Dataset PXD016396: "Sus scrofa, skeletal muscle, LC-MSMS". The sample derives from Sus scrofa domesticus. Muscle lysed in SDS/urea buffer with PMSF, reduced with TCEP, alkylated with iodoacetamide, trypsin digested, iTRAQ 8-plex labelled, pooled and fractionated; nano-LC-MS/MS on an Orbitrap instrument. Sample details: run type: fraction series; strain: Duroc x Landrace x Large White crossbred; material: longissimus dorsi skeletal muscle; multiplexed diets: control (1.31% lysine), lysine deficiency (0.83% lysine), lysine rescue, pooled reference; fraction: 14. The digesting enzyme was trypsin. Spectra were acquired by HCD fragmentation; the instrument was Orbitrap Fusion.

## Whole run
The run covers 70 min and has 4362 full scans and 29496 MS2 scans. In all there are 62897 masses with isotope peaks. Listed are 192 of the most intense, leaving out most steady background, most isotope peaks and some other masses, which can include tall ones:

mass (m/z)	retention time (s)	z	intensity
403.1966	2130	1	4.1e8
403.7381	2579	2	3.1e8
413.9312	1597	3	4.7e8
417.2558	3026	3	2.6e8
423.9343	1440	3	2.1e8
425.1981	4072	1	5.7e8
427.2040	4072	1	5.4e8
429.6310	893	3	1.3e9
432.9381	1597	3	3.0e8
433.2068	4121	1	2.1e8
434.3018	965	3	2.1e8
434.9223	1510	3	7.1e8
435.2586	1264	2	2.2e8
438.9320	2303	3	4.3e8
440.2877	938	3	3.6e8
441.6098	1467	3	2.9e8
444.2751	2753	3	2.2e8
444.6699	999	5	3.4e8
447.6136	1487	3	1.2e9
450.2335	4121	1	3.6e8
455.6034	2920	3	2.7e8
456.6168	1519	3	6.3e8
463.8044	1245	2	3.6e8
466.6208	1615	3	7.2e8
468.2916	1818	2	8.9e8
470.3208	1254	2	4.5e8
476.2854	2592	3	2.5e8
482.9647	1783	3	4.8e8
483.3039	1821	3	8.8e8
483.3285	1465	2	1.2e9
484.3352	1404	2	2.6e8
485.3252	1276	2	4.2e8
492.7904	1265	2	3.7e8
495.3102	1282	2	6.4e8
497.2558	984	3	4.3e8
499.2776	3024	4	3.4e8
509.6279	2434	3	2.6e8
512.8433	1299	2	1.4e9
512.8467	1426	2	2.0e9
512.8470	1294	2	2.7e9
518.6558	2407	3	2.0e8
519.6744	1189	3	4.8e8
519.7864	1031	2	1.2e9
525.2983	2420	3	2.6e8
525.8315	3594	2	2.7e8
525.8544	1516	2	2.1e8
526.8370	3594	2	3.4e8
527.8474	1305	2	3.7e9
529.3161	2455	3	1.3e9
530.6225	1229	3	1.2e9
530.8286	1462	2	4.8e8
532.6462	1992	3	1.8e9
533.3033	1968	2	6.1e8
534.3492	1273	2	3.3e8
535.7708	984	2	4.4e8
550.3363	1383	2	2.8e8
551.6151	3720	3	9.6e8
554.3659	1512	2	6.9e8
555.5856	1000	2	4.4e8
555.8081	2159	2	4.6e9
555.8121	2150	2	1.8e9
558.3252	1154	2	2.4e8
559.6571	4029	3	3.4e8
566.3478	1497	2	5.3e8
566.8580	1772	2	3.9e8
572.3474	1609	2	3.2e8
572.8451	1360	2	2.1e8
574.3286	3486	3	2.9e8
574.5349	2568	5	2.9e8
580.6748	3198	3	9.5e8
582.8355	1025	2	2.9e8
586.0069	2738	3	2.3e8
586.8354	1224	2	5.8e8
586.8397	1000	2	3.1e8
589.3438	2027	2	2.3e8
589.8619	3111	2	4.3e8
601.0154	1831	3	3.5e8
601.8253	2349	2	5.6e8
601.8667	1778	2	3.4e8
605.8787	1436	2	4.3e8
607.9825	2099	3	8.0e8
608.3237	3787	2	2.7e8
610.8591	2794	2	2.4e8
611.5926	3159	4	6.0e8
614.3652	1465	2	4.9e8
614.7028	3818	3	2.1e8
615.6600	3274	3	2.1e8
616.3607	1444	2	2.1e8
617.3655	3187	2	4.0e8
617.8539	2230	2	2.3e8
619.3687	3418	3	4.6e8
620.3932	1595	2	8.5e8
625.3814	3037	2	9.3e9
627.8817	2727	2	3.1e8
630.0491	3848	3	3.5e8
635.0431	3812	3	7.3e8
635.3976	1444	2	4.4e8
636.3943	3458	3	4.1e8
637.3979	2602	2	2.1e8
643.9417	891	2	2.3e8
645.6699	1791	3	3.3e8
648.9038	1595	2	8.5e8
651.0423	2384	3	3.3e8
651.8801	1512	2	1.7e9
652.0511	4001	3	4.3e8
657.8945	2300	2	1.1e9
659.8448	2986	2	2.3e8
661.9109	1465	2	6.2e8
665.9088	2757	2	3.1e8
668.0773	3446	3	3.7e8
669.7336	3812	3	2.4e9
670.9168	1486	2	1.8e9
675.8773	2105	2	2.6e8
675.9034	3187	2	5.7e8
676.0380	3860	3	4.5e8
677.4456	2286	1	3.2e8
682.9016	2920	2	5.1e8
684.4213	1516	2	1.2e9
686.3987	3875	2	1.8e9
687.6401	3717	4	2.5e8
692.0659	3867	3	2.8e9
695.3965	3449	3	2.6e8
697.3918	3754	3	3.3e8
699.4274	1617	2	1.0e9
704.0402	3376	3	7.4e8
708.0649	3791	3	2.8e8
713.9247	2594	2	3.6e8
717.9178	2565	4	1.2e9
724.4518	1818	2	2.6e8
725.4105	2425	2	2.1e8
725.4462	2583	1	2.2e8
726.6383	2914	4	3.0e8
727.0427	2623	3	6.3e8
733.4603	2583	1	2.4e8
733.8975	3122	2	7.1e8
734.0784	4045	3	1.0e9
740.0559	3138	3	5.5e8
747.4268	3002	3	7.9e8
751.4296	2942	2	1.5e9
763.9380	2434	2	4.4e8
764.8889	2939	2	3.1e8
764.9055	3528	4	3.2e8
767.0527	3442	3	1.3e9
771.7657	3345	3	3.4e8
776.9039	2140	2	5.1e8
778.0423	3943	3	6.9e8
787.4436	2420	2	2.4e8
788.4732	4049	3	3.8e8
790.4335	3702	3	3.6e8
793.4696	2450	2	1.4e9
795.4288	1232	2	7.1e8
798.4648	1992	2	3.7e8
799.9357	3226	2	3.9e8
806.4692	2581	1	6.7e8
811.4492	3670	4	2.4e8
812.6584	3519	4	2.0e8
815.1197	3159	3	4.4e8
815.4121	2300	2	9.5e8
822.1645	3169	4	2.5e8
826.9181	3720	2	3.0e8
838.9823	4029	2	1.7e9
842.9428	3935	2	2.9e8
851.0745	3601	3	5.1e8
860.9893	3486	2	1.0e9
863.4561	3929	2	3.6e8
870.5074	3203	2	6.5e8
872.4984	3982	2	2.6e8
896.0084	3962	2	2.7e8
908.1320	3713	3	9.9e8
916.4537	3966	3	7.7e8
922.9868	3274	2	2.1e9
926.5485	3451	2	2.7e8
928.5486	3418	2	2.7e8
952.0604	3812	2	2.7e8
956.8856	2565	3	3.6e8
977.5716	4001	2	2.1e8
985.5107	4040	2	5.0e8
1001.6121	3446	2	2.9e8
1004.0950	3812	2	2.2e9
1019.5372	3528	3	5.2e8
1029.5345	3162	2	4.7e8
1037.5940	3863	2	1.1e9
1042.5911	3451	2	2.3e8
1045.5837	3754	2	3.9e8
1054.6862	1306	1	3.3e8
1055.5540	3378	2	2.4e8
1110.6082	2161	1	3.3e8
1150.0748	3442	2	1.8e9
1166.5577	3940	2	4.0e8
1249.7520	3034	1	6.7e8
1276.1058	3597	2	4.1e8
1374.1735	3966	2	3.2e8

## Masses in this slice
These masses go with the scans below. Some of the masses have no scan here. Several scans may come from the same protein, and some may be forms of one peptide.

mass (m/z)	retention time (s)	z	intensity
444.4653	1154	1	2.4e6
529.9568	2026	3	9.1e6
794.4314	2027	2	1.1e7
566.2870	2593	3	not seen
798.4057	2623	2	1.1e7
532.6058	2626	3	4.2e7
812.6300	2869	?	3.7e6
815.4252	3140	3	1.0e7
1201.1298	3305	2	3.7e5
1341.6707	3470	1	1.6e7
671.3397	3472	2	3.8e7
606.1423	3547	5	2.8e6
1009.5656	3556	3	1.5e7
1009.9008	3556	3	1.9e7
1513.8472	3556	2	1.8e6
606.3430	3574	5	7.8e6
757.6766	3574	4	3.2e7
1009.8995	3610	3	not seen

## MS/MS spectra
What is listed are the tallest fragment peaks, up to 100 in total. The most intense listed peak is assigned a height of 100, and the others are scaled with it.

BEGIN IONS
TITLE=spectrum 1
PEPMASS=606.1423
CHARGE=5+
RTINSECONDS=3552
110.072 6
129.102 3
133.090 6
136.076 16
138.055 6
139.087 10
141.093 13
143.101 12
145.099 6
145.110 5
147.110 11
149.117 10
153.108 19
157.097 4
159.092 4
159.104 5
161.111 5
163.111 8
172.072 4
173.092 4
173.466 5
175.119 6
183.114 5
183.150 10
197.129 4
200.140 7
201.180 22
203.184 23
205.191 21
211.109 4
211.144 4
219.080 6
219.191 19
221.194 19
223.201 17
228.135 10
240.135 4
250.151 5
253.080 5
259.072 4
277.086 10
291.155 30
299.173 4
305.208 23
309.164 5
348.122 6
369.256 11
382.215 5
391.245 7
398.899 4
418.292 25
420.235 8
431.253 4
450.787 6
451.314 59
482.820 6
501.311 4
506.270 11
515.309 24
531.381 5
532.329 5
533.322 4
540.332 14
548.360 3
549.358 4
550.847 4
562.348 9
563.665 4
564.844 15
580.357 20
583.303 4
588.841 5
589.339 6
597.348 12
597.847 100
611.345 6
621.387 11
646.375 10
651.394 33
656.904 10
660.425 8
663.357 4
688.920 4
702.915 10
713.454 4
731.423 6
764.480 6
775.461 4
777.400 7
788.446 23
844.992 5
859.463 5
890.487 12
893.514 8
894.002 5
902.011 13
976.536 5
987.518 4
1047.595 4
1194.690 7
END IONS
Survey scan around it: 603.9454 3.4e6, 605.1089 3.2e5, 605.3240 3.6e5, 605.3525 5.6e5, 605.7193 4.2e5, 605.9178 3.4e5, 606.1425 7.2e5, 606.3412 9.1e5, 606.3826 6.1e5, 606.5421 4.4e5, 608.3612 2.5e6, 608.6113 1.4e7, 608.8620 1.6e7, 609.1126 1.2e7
Leading candidate: (+304.21)-LNK(+304.21)DDPIGNINLAM(+15.99)EIAEK(+304.21)
Probability: 99%
Marked peaks:
ion	m/z
b(5)++	597.847
y(1)	451.314
y(3)	651.394
b(1)	418.292
b(2)-NH3	515.309
b(9)++	788.446
y(2)	580.357
b(4)++	540.332
b(11)++	902.011
b(7)++	702.915
b(6)++	646.375
y(2)-H2O	562.348
y(5)	893.514
int. NK(+304.21)DD	777.400
b(5)	1194.690
int. AM(+15.99)E	348.122
b(8)++	731.423
b(5)-NH3++	589.339
b(3)++	482.820
y(4)	764.480
b(5)-H2O++	588.841
b(10)++	844.992
y(13)-H2O++	859.463
b(2)	532.329
y(7)-CH4SO	1047.595
int. K(+304.21)DD	663.357

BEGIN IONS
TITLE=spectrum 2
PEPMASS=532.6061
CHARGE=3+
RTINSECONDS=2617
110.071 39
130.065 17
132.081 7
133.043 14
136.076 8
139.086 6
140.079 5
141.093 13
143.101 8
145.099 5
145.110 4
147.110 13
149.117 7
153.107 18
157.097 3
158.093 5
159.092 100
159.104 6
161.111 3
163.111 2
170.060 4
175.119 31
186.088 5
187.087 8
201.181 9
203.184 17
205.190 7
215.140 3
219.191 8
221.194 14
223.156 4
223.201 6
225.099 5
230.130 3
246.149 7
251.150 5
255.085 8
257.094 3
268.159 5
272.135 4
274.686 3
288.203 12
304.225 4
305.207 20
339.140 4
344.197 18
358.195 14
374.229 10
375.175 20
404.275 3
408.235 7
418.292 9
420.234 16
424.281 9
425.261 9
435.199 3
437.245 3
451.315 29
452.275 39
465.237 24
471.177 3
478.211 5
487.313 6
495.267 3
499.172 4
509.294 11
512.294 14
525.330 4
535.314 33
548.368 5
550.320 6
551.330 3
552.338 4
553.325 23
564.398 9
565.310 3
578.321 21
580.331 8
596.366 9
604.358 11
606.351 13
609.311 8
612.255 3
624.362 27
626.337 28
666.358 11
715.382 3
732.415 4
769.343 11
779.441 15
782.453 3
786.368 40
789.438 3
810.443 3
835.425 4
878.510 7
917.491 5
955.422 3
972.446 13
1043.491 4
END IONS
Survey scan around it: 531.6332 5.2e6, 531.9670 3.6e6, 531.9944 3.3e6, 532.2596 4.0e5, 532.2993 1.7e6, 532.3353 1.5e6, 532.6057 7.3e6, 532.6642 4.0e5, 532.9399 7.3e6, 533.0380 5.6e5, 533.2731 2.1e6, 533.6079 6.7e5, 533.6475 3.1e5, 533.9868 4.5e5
Leading candidate: (+304.21)-FTAWC(+57.02)NSHLR
Probability: 99%
Marked peaks:
ion	m/z
imm W	159.092
y(6)	786.368
b(1)	452.275
imm H	110.071
b(2)-H2O	535.314
y(1)	175.119
y(5)	626.337
b(3)	624.362
b(2)	553.325
imm C(cam)	133.043
y(4)	512.294
y(7)	972.446
b(3)-H2O	606.351
y(2)	288.203
y(6)-NH3	769.343
y(3)	425.261
a(3)	596.366
a(1)	424.281
y(5)-NH3	609.311
y(3)-NH3	408.235
int. SH	225.099
y(7)-NH3++	478.211
int. HL	251.150
y(1)-NH3	158.093
int. HL-CO	223.156
int. C(+57.02)NSH	499.172
int. NSH	339.140
a(2)	525.330
y(8)	1043.491
y(7)-NH3	955.422
a(4)	782.453
b(4)	810.443
y(4)-NH3	495.267

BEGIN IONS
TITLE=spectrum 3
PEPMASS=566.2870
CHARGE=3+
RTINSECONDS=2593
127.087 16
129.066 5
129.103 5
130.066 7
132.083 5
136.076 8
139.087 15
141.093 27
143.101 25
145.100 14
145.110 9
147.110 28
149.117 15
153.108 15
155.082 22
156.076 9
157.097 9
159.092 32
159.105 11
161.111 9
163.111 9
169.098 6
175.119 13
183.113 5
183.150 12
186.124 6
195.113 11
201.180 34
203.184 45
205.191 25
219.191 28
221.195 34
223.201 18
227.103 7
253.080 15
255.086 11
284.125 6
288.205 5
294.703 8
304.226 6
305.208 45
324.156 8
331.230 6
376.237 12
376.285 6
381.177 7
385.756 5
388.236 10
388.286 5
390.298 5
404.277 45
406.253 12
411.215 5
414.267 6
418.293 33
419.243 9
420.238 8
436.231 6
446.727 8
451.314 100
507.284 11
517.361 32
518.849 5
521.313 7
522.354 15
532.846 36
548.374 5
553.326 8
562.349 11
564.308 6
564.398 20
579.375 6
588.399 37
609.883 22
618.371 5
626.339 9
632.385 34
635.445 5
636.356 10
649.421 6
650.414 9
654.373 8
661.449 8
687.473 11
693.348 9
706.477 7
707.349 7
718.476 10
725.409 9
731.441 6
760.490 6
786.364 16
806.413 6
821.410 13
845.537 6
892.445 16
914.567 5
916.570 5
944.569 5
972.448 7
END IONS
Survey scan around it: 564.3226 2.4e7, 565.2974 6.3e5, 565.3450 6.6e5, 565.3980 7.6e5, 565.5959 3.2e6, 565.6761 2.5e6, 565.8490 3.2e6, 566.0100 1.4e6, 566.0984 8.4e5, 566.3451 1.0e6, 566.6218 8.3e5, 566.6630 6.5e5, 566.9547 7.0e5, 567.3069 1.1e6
Relative to scan 2, this peptide measures about 101.04 Da heavier. Recurring here: that scan's y(1), y(2), y(5), y(6) and y(7). Moved by the same mass: that scan's b(1) to 553.326 (b(2) here), b(2) to 654.373 (b(3) here), b(3) to 725.409 (b(4) here).
Leading candidate: (+304.21)-TFTAWC(+57.02)NSHLR
Probability: 90%
Marked peaks:
ion	m/z
imm W	159.092
y(6)	786.364
y(1)	175.119
b(1)	406.253
b(3)-H2O	636.356
b(4)	725.409
y(5)	626.339
b(2)	553.326
b(3)	654.373
y(7)	972.448
y(2)	288.205
Likely interfering peptide: (+304.21)-AMGEQAVALAK(+304.21) [z=3] - y(1) 451.314, b(2) 507.284, y(2) 522.354, b(3) 564.308, b(4) 693.348, y(4) 706.477, b(5) 821.410, b(6) 892.445

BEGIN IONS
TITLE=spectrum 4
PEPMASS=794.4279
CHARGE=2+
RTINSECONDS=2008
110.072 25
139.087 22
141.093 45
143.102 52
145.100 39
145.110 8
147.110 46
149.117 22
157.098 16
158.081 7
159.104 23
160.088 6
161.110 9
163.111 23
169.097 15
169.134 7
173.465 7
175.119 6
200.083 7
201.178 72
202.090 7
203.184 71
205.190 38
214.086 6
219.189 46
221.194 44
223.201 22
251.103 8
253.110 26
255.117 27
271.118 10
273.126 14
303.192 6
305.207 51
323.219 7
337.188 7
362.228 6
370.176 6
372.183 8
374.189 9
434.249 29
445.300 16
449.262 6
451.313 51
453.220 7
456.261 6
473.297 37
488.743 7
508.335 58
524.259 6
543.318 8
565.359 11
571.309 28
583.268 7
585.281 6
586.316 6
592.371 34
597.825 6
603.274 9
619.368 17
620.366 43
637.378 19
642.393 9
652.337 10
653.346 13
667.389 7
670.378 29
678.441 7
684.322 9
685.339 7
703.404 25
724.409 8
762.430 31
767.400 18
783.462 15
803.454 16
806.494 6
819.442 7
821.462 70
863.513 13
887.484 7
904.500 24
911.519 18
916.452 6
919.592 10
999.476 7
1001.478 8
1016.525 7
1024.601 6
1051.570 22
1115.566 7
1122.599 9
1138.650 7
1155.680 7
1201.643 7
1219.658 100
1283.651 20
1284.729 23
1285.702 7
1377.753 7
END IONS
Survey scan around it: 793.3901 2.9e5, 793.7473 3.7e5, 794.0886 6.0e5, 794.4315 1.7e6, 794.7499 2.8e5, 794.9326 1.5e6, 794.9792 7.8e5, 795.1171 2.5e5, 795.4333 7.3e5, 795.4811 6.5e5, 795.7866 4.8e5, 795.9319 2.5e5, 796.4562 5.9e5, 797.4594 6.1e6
Leading candidate: (+304.21)-PAFM(+15.99)PSEGK(+304.21)
Probability: 99%
Marked peaks:
ion	m/z
y(5)	821.462
y(2)	508.335
y(1)	451.313
b(3)	620.366
b(2)	473.297
a(3)	592.371
prec-CH4SO++	762.430
b(4)-CH4SO	703.404
y(6)-CH4SO	904.500
y(7)-CH4SO	1051.570
y(3)	637.378
b(4)	767.400
y(3)-H2O	619.368
a(2)	445.300
y(5)-H2O	803.454
y(8)-CH4SO	1122.599
y(4)	724.409
y(7)	1115.566
b(6)-CH4SO	887.484
b(7)-CH4SO	1016.525

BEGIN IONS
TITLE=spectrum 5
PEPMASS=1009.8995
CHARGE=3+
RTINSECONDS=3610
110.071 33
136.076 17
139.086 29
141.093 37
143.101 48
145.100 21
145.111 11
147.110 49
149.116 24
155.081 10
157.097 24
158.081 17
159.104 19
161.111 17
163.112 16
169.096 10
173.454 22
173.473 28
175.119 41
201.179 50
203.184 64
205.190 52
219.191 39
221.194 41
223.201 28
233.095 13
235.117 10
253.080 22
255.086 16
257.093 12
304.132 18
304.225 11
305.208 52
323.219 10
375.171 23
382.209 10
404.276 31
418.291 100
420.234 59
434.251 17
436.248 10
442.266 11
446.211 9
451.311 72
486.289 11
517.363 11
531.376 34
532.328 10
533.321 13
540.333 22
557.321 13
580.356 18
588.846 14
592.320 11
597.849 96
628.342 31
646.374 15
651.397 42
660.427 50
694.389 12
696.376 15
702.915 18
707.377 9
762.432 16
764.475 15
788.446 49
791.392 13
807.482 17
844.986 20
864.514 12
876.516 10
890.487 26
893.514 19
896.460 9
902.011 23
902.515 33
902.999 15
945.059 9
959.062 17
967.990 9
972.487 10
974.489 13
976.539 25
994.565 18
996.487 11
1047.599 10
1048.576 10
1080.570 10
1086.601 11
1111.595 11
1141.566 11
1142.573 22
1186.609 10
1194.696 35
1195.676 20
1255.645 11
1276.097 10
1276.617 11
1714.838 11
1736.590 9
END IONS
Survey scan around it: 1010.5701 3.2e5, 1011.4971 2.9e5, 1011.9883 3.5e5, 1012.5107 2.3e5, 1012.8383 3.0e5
Leading candidate: (+304.21)-LNK(+304.21)DDPIGNINLAM(+15.99)EIAEK(+304.21) isolated at M+1
Probability: 80%
Competing matches: (+304.21)-LNK(+304.21)DDPIGNIN(+0.98)LAM(+15.99)EIAEK(+304.21) (10%)
The extra dalton could be deamidation or an isotope peak.
Marked peaks, taking the likeliest candidate:
ion	m/z
b(1)	418.291
b(5)++	597.849
y(1)	451.311
tag ion	305.208
b(9)++	788.446
y(3)	651.397
b(5)	1194.696
b(11)++ isotope	902.515
b(11)++	902.011
b(4)++	540.333
b(10)++	844.986
y(5)	893.514
b(7)++	702.915
y(2)	580.356
y(4)	764.475
b(6)++	646.374
b(5)-H2O++	588.846
b(7)-NH3++	694.389
y(7)	1111.595
int. PIGN	382.209
b(2)	532.328

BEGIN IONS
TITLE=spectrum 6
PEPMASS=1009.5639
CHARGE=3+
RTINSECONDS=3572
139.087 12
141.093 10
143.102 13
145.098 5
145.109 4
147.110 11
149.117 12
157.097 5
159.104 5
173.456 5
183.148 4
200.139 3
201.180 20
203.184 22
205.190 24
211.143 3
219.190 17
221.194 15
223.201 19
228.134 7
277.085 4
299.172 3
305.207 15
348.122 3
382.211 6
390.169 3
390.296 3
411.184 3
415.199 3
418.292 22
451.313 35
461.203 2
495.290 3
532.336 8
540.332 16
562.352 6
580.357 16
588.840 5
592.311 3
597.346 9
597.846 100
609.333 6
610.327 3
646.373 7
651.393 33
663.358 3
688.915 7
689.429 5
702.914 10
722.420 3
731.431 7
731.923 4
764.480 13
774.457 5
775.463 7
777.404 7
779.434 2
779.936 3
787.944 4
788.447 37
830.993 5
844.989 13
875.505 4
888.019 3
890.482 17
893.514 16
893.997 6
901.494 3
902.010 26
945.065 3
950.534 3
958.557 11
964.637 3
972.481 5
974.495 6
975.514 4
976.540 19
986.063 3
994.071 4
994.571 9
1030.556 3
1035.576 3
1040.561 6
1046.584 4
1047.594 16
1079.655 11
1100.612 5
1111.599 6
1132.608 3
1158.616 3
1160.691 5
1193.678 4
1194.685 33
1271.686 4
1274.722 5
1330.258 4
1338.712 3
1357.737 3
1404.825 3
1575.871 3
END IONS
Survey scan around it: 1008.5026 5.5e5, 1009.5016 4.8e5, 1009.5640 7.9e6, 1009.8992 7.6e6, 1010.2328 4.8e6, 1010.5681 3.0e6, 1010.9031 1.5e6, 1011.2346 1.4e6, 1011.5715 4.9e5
Same neutral mass as scan 1, at another charge and at about the same time. The peaks in common include that scan's b(9)++, b(10)++, b(11)++, y(1), y(2), y(3), y(4) and y(5).
Leading candidate: (+304.21)-LNK(+304.21)DDPIGNINLAM(+15.99)EIAEK(+304.21)
Probability: 99%
Marked peaks:
ion	m/z
b(5)++	597.846
b(9)++	788.447
y(1)	451.313
y(3)	651.393
b(5)	1194.685
b(11)++	902.010
b(1)	418.292
y(2)	580.357
y(7)-CH4SO	1047.594
b(4)++	540.332
y(5)	893.514
y(4)	764.480
b(10)++	844.989
b(12)++	958.557
b(4)	1079.655
b(7)++	702.914
b(13)++ isotope	994.571
b(2)	532.336
int. NK(+304.21)DD	777.404
b(6)++	646.373
int. NI	228.134
b(8)++	731.431
y(7)	1111.599
y(2)-H2O	562.352
int. PIGNIN	609.333
y(6)	1040.561
b(6)-NH3	1274.722
b(5)-H2O++	588.840
b(13)++	994.071
y(5)-H2O	875.505
int. PI-CO	183.148
int. M(+15.99)E	277.085
b(7)	1404.825
int. PIGNI	495.290
b(9)-NH3++	779.936
int. M(+15.99)EI	390.169
b(8)-H2O++	722.420
int. AM(+15.99)E	348.122
a(1)	390.296
b(3)	964.637
int. K(+304.21)DD	663.358
int. NI-CO	200.139
int. PI	211.143
int. NLA	299.172
b(9)	1575.871
y(9)	1338.712
b(9)-H2O++	779.434
int. LAM(+15.99)E	461.203

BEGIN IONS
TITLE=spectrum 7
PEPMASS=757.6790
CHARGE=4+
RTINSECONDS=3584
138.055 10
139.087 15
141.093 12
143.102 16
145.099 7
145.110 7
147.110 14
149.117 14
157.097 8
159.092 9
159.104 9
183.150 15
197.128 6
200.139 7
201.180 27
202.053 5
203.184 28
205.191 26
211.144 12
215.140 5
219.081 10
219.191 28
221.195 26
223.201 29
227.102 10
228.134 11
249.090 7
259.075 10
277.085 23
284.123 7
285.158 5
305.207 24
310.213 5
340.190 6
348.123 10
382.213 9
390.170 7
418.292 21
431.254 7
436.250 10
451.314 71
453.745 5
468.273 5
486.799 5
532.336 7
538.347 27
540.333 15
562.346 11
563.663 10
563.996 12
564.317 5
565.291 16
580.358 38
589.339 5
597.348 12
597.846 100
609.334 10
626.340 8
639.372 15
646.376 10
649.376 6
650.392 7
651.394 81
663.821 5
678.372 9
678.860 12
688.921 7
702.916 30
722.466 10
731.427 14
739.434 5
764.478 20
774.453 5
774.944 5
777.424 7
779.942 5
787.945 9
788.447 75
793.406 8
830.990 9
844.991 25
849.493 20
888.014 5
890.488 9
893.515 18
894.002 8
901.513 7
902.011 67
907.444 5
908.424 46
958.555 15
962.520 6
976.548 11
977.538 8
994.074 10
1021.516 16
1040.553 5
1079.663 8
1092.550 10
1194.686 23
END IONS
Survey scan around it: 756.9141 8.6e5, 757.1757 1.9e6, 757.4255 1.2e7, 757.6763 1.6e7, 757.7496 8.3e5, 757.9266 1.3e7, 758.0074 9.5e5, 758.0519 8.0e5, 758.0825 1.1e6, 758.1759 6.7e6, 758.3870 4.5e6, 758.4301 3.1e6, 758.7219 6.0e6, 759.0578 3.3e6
Leading candidate: (+304.21)-LNK(+304.21)DDPIGNINLAM(+15.99)EIAEK(+304.21) isolated at M+1
Probability: 99%
Marked peaks:
ion	m/z
b(5)++	597.846
y(3)	651.394
b(9)++	788.447
y(1)	451.314
b(11)++	902.011
y(2)	580.358
b(7)++	702.916
b(10)++	844.991
b(5)	1194.686
int. M(+15.99)E	277.085
b(1)	418.292
y(4)	764.478
y(5)	893.515
b(12)++	958.555
int. PI-CO	183.150
b(4)++	540.333
b(8)++	731.427
int. PI	211.144
int. NI	228.134
y(2)-H2O	562.346
b(6)++	646.376
int. PIGNIN	609.334
int. M(+15.99)E-H2O	259.075
int. AM(+15.99)	219.081
int. AM(+15.99)E	348.123
b(13)++	994.074
b(4)	1079.663
int. M(+15.99)E-CO	249.090
int. NI-CO	200.139
int. M(+15.99)EI	390.170
b(2)	532.336
b(5)-NH3++	589.339
y(6)	1040.553
b(9)-NH3++	779.942

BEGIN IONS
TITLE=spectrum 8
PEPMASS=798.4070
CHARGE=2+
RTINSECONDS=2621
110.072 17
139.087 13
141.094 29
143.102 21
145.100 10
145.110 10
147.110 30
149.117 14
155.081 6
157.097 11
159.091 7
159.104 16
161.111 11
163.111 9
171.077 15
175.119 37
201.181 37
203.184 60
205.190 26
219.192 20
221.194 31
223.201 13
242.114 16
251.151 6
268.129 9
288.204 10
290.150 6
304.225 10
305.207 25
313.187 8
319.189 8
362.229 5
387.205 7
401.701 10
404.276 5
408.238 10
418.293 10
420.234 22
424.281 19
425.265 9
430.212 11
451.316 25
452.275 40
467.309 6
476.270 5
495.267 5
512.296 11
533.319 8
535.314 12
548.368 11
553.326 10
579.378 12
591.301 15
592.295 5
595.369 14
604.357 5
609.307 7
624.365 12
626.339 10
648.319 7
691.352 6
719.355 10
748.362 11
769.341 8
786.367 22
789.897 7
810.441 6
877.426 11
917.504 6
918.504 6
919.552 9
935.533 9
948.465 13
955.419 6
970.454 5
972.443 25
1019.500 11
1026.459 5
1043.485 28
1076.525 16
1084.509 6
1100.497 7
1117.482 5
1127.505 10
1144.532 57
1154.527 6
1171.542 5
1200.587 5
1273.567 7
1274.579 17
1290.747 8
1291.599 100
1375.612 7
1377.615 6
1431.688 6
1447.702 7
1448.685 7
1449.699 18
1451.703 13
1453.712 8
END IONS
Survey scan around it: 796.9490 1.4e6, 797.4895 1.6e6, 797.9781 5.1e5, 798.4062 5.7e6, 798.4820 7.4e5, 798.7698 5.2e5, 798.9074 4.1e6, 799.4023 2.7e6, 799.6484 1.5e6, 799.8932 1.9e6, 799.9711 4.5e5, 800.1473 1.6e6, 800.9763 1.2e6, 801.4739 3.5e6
Same neutral mass as scan 2, at another charge and at about the same time. Recurring here: that scan's y(1), y(2), y(3), y(4), y(5), y(6), y(7) and y(8).
Leading candidate: (+304.21)-FTAWC(+57.02)NSHLR
Probability: 99%
Marked peaks:
ion	m/z
b(8)-NH3	1291.599
y(9)	1144.532
b(1)	452.275
y(1)	175.119
y(8)	1043.485
y(7)	972.443
y(6)	786.367
a(1)	424.281
imm H	110.072
b(3)	624.365
b(2)-H2O	535.314
y(4)	512.296
b(2)	553.326
y(3)-NH3	408.238
y(9)-NH3	1127.505
y(5)	626.339
y(2)	288.204
y(3)	425.265
y(6)-NH3	769.341
prec-NH3++	789.897
y(5)-NH3	609.307
imm W	159.091
y(7)-NH3	955.419
b(6)	1084.509
b(4)	810.441
b(7)-NH3	1154.527
b(7)	1171.542
y(8)-NH3	1026.459
y(4)-NH3	495.267

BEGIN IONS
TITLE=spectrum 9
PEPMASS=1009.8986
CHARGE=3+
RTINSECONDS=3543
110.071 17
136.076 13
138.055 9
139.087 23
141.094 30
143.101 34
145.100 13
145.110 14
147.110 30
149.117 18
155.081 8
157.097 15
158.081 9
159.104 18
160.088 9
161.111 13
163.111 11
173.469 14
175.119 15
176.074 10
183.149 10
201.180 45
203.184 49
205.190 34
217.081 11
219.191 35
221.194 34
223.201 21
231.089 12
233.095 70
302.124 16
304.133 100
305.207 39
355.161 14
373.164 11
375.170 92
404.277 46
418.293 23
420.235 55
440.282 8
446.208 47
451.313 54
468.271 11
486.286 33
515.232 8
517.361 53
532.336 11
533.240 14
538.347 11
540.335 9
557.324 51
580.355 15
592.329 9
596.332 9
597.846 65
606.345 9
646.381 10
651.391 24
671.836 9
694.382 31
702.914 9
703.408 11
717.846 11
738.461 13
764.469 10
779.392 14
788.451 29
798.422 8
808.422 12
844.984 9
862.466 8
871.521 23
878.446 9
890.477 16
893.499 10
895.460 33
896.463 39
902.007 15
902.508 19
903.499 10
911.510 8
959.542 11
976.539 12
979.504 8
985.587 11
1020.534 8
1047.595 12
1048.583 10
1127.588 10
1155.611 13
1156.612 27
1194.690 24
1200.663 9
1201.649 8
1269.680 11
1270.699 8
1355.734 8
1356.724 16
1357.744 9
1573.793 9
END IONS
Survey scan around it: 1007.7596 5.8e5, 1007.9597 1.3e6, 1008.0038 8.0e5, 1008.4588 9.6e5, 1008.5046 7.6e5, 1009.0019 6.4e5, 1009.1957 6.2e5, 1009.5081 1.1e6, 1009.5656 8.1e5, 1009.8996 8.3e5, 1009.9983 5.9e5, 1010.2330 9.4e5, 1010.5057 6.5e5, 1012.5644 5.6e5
Leading candidate: (+304.21)-LNK(+304.21)DDPIGNINLAM(+15.99)EIAEK(+304.21) isolated at M+1
Probability: 90%
Competing matches: (+304.21)-LNK(+304.21)DDPIGNIN(+0.98)LAM(+15.99)EIAEK(+304.21) (5%)
The extra dalton could be deamidation or an isotope peak.
Marked peaks, taking the likeliest candidate:
ion	m/z
b(5)++	597.846
y(1)	451.313
b(9)++	788.451
b(5)	1194.690
y(3)	651.391
b(1)	418.293
b(11)++ isotope	902.508
y(2)	580.355
b(11)++	902.007
y(7)-CH4SO	1047.595
b(2)	532.336
b(11)-NH3++	893.499
y(4)	764.469
b(6)++	646.381
b(4)++	540.335
b(10)++	844.984
b(7)++	702.914

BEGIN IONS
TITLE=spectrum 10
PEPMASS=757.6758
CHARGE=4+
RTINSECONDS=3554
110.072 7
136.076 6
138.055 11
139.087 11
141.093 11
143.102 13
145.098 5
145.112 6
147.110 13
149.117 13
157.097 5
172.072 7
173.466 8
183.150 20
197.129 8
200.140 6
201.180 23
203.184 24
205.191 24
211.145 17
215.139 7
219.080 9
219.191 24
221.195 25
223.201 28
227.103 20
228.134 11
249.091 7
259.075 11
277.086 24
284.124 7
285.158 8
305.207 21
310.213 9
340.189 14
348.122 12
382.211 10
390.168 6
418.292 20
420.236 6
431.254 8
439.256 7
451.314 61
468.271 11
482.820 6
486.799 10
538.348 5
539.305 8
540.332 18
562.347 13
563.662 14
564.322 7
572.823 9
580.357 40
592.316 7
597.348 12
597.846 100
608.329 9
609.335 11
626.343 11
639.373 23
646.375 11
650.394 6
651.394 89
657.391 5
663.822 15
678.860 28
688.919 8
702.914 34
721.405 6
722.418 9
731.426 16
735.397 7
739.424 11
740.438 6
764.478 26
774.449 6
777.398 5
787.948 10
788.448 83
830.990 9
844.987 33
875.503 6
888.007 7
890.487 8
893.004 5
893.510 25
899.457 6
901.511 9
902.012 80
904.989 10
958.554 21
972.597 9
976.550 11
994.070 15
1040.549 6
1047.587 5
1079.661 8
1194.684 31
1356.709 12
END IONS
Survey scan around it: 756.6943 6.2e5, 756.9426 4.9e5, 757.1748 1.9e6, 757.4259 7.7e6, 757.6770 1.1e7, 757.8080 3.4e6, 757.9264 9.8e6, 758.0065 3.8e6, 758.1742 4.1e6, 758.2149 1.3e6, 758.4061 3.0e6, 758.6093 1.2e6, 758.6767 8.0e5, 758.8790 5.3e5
Leading candidate: (+304.21)-LNK(+304.21)DDPIGNINLAM(+15.99)EIAEK(+304.21) isolated at M+1
Probability: 99%
Marked peaks:
ion	m/z
b(5)++	597.846
y(3)	651.394
b(9)++	788.448
b(11)++	902.012
y(1)	451.314
y(2)	580.357
b(7)++	702.914
b(10)++	844.987
b(5)	1194.684
y(4)	764.478
y(5)	893.510
int. M(+15.99)E	277.086
b(12)++	958.554
int. PI-CO	183.150
b(1)	418.292
b(4)++	540.332
int. PI	211.145
b(8)++	731.426
b(13)++	994.070
y(2)-H2O	562.347
int. AM(+15.99)E	348.122
int. M(+15.99)E-H2O	259.075
y(6)-CH4SO	976.550
b(6)++	646.375
int. PIGNIN	609.335
int. NI	228.134
b(8)-H2O++	722.418
int. AM(+15.99)	219.080
b(4)	1079.661
int. M(+15.99)E-CO	249.091
int. GN	172.072
int. M(+15.99)EI	390.168
y(6)	1040.549
b(3)++	482.820
y(5)-H2O	875.503
int. NI-CO	200.140
y(7)-CH4SO	1047.587
int. NK(+304.21)DD	777.398
b(11)-H2O++	893.004

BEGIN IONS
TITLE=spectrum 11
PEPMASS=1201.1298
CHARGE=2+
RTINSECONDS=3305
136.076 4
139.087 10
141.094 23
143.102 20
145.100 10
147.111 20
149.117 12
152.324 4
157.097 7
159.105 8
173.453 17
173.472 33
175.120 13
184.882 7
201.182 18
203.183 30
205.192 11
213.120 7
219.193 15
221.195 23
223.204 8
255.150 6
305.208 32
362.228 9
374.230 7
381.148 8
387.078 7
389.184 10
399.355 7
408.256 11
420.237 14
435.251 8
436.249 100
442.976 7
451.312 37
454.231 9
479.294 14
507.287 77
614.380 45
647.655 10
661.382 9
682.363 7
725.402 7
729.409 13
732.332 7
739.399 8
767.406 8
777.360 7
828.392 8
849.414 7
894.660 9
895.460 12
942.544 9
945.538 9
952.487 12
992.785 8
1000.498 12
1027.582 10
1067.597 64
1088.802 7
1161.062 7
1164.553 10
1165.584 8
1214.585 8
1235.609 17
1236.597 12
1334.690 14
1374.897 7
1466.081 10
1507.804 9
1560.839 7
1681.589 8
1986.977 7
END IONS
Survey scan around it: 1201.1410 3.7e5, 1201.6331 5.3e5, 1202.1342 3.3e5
Leading candidate: (+304.21)-MAPYQGPDAVPGALDYK(+304.21)
Probability: 99%
Marked peaks:
ion	m/z
b(1)	436.249
b(2)	507.287
y(7)	1067.597
y(2)	614.380
y(1)	451.312
b(9)	1235.609
a(2)	479.294
b(10)	1334.690
y(3)	729.409
b(5)	895.460
b(6)	952.487
a(1)	408.256
int. PYQ	389.184
b(8)	1164.553
int. PGALD	454.231
b(4)	767.406
y(11)++	725.402
imm Y	136.076

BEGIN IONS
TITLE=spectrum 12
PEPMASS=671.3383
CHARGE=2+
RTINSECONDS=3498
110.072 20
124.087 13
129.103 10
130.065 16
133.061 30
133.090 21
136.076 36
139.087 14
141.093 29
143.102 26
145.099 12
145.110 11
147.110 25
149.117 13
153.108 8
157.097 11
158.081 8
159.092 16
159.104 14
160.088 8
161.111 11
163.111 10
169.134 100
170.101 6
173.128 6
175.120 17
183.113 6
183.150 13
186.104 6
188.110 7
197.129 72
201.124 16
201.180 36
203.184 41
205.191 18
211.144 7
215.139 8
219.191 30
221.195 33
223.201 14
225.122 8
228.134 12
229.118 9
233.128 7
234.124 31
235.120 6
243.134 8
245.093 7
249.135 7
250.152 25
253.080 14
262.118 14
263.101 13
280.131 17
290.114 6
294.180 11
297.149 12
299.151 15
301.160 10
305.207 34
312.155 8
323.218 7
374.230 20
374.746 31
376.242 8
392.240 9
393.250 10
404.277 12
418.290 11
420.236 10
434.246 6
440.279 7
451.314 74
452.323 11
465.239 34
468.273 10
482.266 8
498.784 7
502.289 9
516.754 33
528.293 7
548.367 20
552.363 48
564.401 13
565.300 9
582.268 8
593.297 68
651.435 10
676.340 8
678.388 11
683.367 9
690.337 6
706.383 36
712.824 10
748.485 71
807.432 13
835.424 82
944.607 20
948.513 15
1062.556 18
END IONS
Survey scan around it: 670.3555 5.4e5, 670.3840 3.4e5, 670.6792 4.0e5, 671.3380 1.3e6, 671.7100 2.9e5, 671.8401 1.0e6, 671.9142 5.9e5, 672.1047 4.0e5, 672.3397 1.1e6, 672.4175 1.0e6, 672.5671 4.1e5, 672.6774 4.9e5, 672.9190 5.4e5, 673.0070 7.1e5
Leading candidate: (+304.21)-C(+57.02)QLEINFN
Probability: 99%
Marked peaks:
ion	m/z
b(4)	835.424
b(2)	593.297
b(3)	706.383
b(1)	465.239
y(1)	133.061
b(6)	1062.556
y(2)	280.131
b(5)	948.513
y(2)-H2O	262.118
a(4)	807.432
y(2)-NH3	263.101
a(3)	678.388
a(2)	565.300

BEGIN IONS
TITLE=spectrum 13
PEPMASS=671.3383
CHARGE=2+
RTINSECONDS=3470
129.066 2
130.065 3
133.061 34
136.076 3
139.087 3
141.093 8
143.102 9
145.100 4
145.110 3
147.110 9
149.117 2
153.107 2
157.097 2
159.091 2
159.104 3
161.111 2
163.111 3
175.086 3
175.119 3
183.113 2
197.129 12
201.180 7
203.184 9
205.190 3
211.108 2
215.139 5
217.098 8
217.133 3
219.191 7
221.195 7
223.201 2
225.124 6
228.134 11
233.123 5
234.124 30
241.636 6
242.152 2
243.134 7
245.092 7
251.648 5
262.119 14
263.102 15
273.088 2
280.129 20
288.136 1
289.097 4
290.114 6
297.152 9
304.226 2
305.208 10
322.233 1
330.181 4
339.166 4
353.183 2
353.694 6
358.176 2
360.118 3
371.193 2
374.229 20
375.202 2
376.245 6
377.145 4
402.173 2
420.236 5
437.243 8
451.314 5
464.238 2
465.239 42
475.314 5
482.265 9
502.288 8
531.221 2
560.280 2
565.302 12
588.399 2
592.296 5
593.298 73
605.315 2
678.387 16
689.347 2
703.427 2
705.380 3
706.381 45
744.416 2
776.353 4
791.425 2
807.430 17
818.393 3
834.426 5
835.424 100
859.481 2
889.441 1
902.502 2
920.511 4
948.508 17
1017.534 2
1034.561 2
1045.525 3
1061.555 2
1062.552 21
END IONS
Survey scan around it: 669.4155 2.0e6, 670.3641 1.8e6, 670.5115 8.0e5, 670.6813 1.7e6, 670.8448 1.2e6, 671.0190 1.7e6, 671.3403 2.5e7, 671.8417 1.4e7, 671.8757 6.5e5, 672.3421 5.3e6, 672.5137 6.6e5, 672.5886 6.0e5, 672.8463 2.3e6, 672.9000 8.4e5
Same precursor as scan 12 and at about the same time. The peaks in common include scan 12's b(1), b(2), b(3), b(4), b(5), b(6), y(1) and y(2).
Leading candidate: (+304.21)-C(+57.02)QLEINFN
Probability: 99%
Marked peaks:
ion	m/z
b(4)	835.424
b(2)	593.298
b(3)	706.381
b(1)	465.239
y(1)	133.061
b(6)	1062.552
y(2)	280.129
b(5)	948.508
a(4)	807.430
a(3)	678.387
y(2)-NH3	263.102
y(2)-H2O	262.119
a(2)	565.302
int. IN	228.134
a(1)	437.243
int. LE	243.134
int. LE-H2O	225.124
int. LE-CO	215.139
a(5)	920.511
y(3)-NH3	377.145
b(4)-NH3	818.393
b(6)-NH3	1045.525
int. INF	375.202
a(6)	1034.561
b(3)-NH3	689.347
int. QLE	371.193

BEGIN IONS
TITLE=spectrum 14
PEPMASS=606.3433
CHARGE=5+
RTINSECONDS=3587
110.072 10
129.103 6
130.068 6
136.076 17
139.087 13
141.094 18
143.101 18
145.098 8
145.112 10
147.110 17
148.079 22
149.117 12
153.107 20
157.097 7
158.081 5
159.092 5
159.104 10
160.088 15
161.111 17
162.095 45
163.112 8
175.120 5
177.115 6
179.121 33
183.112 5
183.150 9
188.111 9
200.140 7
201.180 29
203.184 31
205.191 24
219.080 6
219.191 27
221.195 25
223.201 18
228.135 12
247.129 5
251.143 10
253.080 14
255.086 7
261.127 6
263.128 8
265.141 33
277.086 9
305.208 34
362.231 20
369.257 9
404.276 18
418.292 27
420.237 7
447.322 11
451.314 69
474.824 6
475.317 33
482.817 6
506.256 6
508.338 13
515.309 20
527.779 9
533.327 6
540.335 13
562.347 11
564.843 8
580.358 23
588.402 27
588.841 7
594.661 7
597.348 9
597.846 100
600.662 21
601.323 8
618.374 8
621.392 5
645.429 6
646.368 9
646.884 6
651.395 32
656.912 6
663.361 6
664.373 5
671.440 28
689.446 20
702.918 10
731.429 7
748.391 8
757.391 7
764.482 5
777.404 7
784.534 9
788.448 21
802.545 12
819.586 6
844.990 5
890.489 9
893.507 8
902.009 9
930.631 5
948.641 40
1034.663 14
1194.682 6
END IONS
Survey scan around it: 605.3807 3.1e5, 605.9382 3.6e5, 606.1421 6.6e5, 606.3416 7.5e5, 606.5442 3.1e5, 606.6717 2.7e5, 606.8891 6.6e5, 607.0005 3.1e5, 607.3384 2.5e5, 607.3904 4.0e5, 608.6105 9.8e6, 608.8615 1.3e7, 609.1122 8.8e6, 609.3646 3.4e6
Leading candidate: (+304.21)-LNK(+304.21)DDPIGNINLAM(+15.99)EIAEK(+304.21) isolated at M+1
Probability: 98%
Marked peaks:
ion	m/z
b(5)++	597.846
y(1)	451.314
y(3)	651.395
b(1)	418.292
y(2)	580.358
b(9)++	788.448
b(2)-NH3	515.309
b(4)++	540.335
y(2)-H2O	562.347
b(7)++	702.918
b(11)++	902.009
b(6)++	646.368
y(5)	893.507
b(8)++	731.429
b(5)-H2O++	588.841
int. NK(+304.21)DD	777.404
b(3)++	482.817
b(5)	1194.682
int. K(+304.21)DD	663.361
y(4)	764.482
b(10)++	844.990

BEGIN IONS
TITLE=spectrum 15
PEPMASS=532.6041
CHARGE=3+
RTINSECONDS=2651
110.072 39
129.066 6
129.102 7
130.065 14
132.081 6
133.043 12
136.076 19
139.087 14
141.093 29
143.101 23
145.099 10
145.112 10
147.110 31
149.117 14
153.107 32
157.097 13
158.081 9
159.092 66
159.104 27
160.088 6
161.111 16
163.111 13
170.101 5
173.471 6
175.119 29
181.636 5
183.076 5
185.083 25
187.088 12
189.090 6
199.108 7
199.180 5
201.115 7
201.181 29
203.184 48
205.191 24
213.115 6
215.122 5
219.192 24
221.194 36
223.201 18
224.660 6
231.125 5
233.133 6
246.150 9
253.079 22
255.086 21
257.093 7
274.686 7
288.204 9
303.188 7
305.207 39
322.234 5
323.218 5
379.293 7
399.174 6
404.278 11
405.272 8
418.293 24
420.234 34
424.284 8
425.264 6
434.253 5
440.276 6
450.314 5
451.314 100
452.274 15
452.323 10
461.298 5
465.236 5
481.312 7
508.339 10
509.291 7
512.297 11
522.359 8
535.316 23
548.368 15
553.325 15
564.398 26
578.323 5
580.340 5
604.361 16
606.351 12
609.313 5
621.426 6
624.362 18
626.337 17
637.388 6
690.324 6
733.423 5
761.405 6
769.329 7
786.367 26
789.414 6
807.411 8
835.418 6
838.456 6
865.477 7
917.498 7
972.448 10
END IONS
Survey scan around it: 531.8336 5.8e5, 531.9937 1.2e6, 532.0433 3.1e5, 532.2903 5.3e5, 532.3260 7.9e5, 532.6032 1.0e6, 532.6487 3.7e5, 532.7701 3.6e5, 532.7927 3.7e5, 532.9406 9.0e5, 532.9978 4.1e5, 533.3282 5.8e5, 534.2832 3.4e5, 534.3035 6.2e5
Same precursor as scan 2. Shared peaks include that scan's b(3), y(1), y(2), y(3), y(4), y(5), y(6) and y(7).
Leading candidate: (+304.21)-FTAWC(+57.02)NSHLR
Probability: 99%
Marked peaks:
ion	m/z
imm W	159.092
imm H	110.072
y(1)	175.119
y(6)	786.367
b(2)-H2O	535.316
b(3)	624.362
y(5)	626.337
b(2)	553.325
b(1)	452.274
imm C(cam)	133.043
b(3)-H2O	606.351
y(4)	512.297
y(7)	972.448
y(2)	288.204
a(1)	424.284
y(6)-NH3	769.329
y(3)	425.264
y(5)-NH3	609.313

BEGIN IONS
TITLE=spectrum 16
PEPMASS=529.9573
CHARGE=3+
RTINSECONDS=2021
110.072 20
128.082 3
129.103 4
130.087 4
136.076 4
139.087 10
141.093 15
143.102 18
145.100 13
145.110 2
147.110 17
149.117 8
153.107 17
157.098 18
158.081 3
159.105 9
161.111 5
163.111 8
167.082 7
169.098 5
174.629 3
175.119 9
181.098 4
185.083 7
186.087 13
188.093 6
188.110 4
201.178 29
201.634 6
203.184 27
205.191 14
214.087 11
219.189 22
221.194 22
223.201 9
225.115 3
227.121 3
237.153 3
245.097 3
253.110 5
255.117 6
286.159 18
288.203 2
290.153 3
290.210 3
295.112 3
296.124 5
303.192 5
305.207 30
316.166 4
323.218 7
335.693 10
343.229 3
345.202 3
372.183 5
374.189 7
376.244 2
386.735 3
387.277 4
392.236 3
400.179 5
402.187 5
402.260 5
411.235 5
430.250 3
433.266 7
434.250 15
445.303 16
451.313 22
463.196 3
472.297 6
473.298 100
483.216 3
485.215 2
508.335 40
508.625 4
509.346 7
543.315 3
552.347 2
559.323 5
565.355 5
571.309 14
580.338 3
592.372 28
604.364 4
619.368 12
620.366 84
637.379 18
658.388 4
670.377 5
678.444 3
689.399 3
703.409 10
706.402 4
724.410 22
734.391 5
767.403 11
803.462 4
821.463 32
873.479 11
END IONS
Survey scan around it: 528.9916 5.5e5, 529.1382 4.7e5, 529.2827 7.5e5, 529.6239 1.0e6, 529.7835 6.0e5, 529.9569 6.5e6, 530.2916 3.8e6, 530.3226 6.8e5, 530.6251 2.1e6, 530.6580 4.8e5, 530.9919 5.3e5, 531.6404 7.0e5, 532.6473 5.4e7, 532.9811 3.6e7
The same neutral mass as scan 4, in a different charge state and at about the same time. The peaks in common include that scan's b(2), b(3), b(4), y(1), y(2), y(3), y(4) and y(5).
Leading candidate: (+304.21)-PAFM(+15.99)PSEGK(+304.21)
Probability: 99%
Marked peaks:
ion	m/z
b(2)	473.298
b(3)	620.366
y(2)	508.335
y(5)	821.463
a(3)	592.372
y(1)	451.313
y(4)	724.410
y(3)	637.379
a(2)	445.303
y(3)-H2O	619.368
b(4)	767.403
y(5)++	411.235
b(1)	402.260
prec-CH4SO+++	508.625
y(5)-H2O	803.462
y(4)-H2O	706.402
int. AFM(+15.99)P	463.196

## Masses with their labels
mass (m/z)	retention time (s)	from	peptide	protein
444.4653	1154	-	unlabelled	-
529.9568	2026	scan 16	(+304.21)-PAFM(+15.99)PSEGK(+304.21)	ACTN2
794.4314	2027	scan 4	(+304.21)-PAFM(+15.99)PSEGK(+304.21)	ACTN2
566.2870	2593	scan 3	(+304.21)-TFTAWC(+57.02)NSHLR	ACTN2
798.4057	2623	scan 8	(+304.21)-FTAWC(+57.02)NSHLR	ACTN2
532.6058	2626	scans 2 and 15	(+304.21)-FTAWC(+57.02)NSHLR	ACTN2
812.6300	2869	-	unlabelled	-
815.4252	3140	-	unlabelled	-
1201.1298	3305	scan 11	(+304.21)-MAPYQGPDAVPGALDYK(+304.21)	a variant or close relative of ACTN2
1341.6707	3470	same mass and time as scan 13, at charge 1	(+304.21)-C(+57.02)QLEINFN	ACTN2
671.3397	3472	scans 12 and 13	(+304.21)-C(+57.02)QLEINFN	ACTN2
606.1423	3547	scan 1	(+304.21)-LNK(+304.21)DDPIGNINLAM(+15.99)EIAEK(+304.21)	ACTN2
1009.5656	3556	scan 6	(+304.21)-LNK(+304.21)DDPIGNINLAM(+15.99)EIAEK(+304.21)	ACTN2
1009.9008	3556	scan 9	(+304.21)-LNK(+304.21)DDPIGNINLAM(+15.99)EIAEK(+304.21) isolated at M+1	ACTN2
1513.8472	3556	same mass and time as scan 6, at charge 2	(+304.21)-LNK(+304.21)DDPIGNINLAM(+15.99)EIAEK(+304.21)	ACTN2
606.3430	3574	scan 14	(+304.21)-LNK(+304.21)DDPIGNINLAM(+15.99)EIAEK(+304.21) isolated at M+1	ACTN2
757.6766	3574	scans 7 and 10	(+304.21)-LNK(+304.21)DDPIGNINLAM(+15.99)EIAEK(+304.21) isolated at M+1	ACTN2
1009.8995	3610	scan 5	(+304.21)-LNK(+304.21)DDPIGNINLAM(+15.99)EIAEK(+304.21) isolated at M+1 (uncertain)	ACTN2

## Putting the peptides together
- Scans 1, 2, 3, 4, 5, 6, 7, 8, 9, 10, 11, 12, 13, 14, 15 and 16: 6 peptides of F-actin cross-linking protein (ACTN2, F1RHL9) or of its close relatives.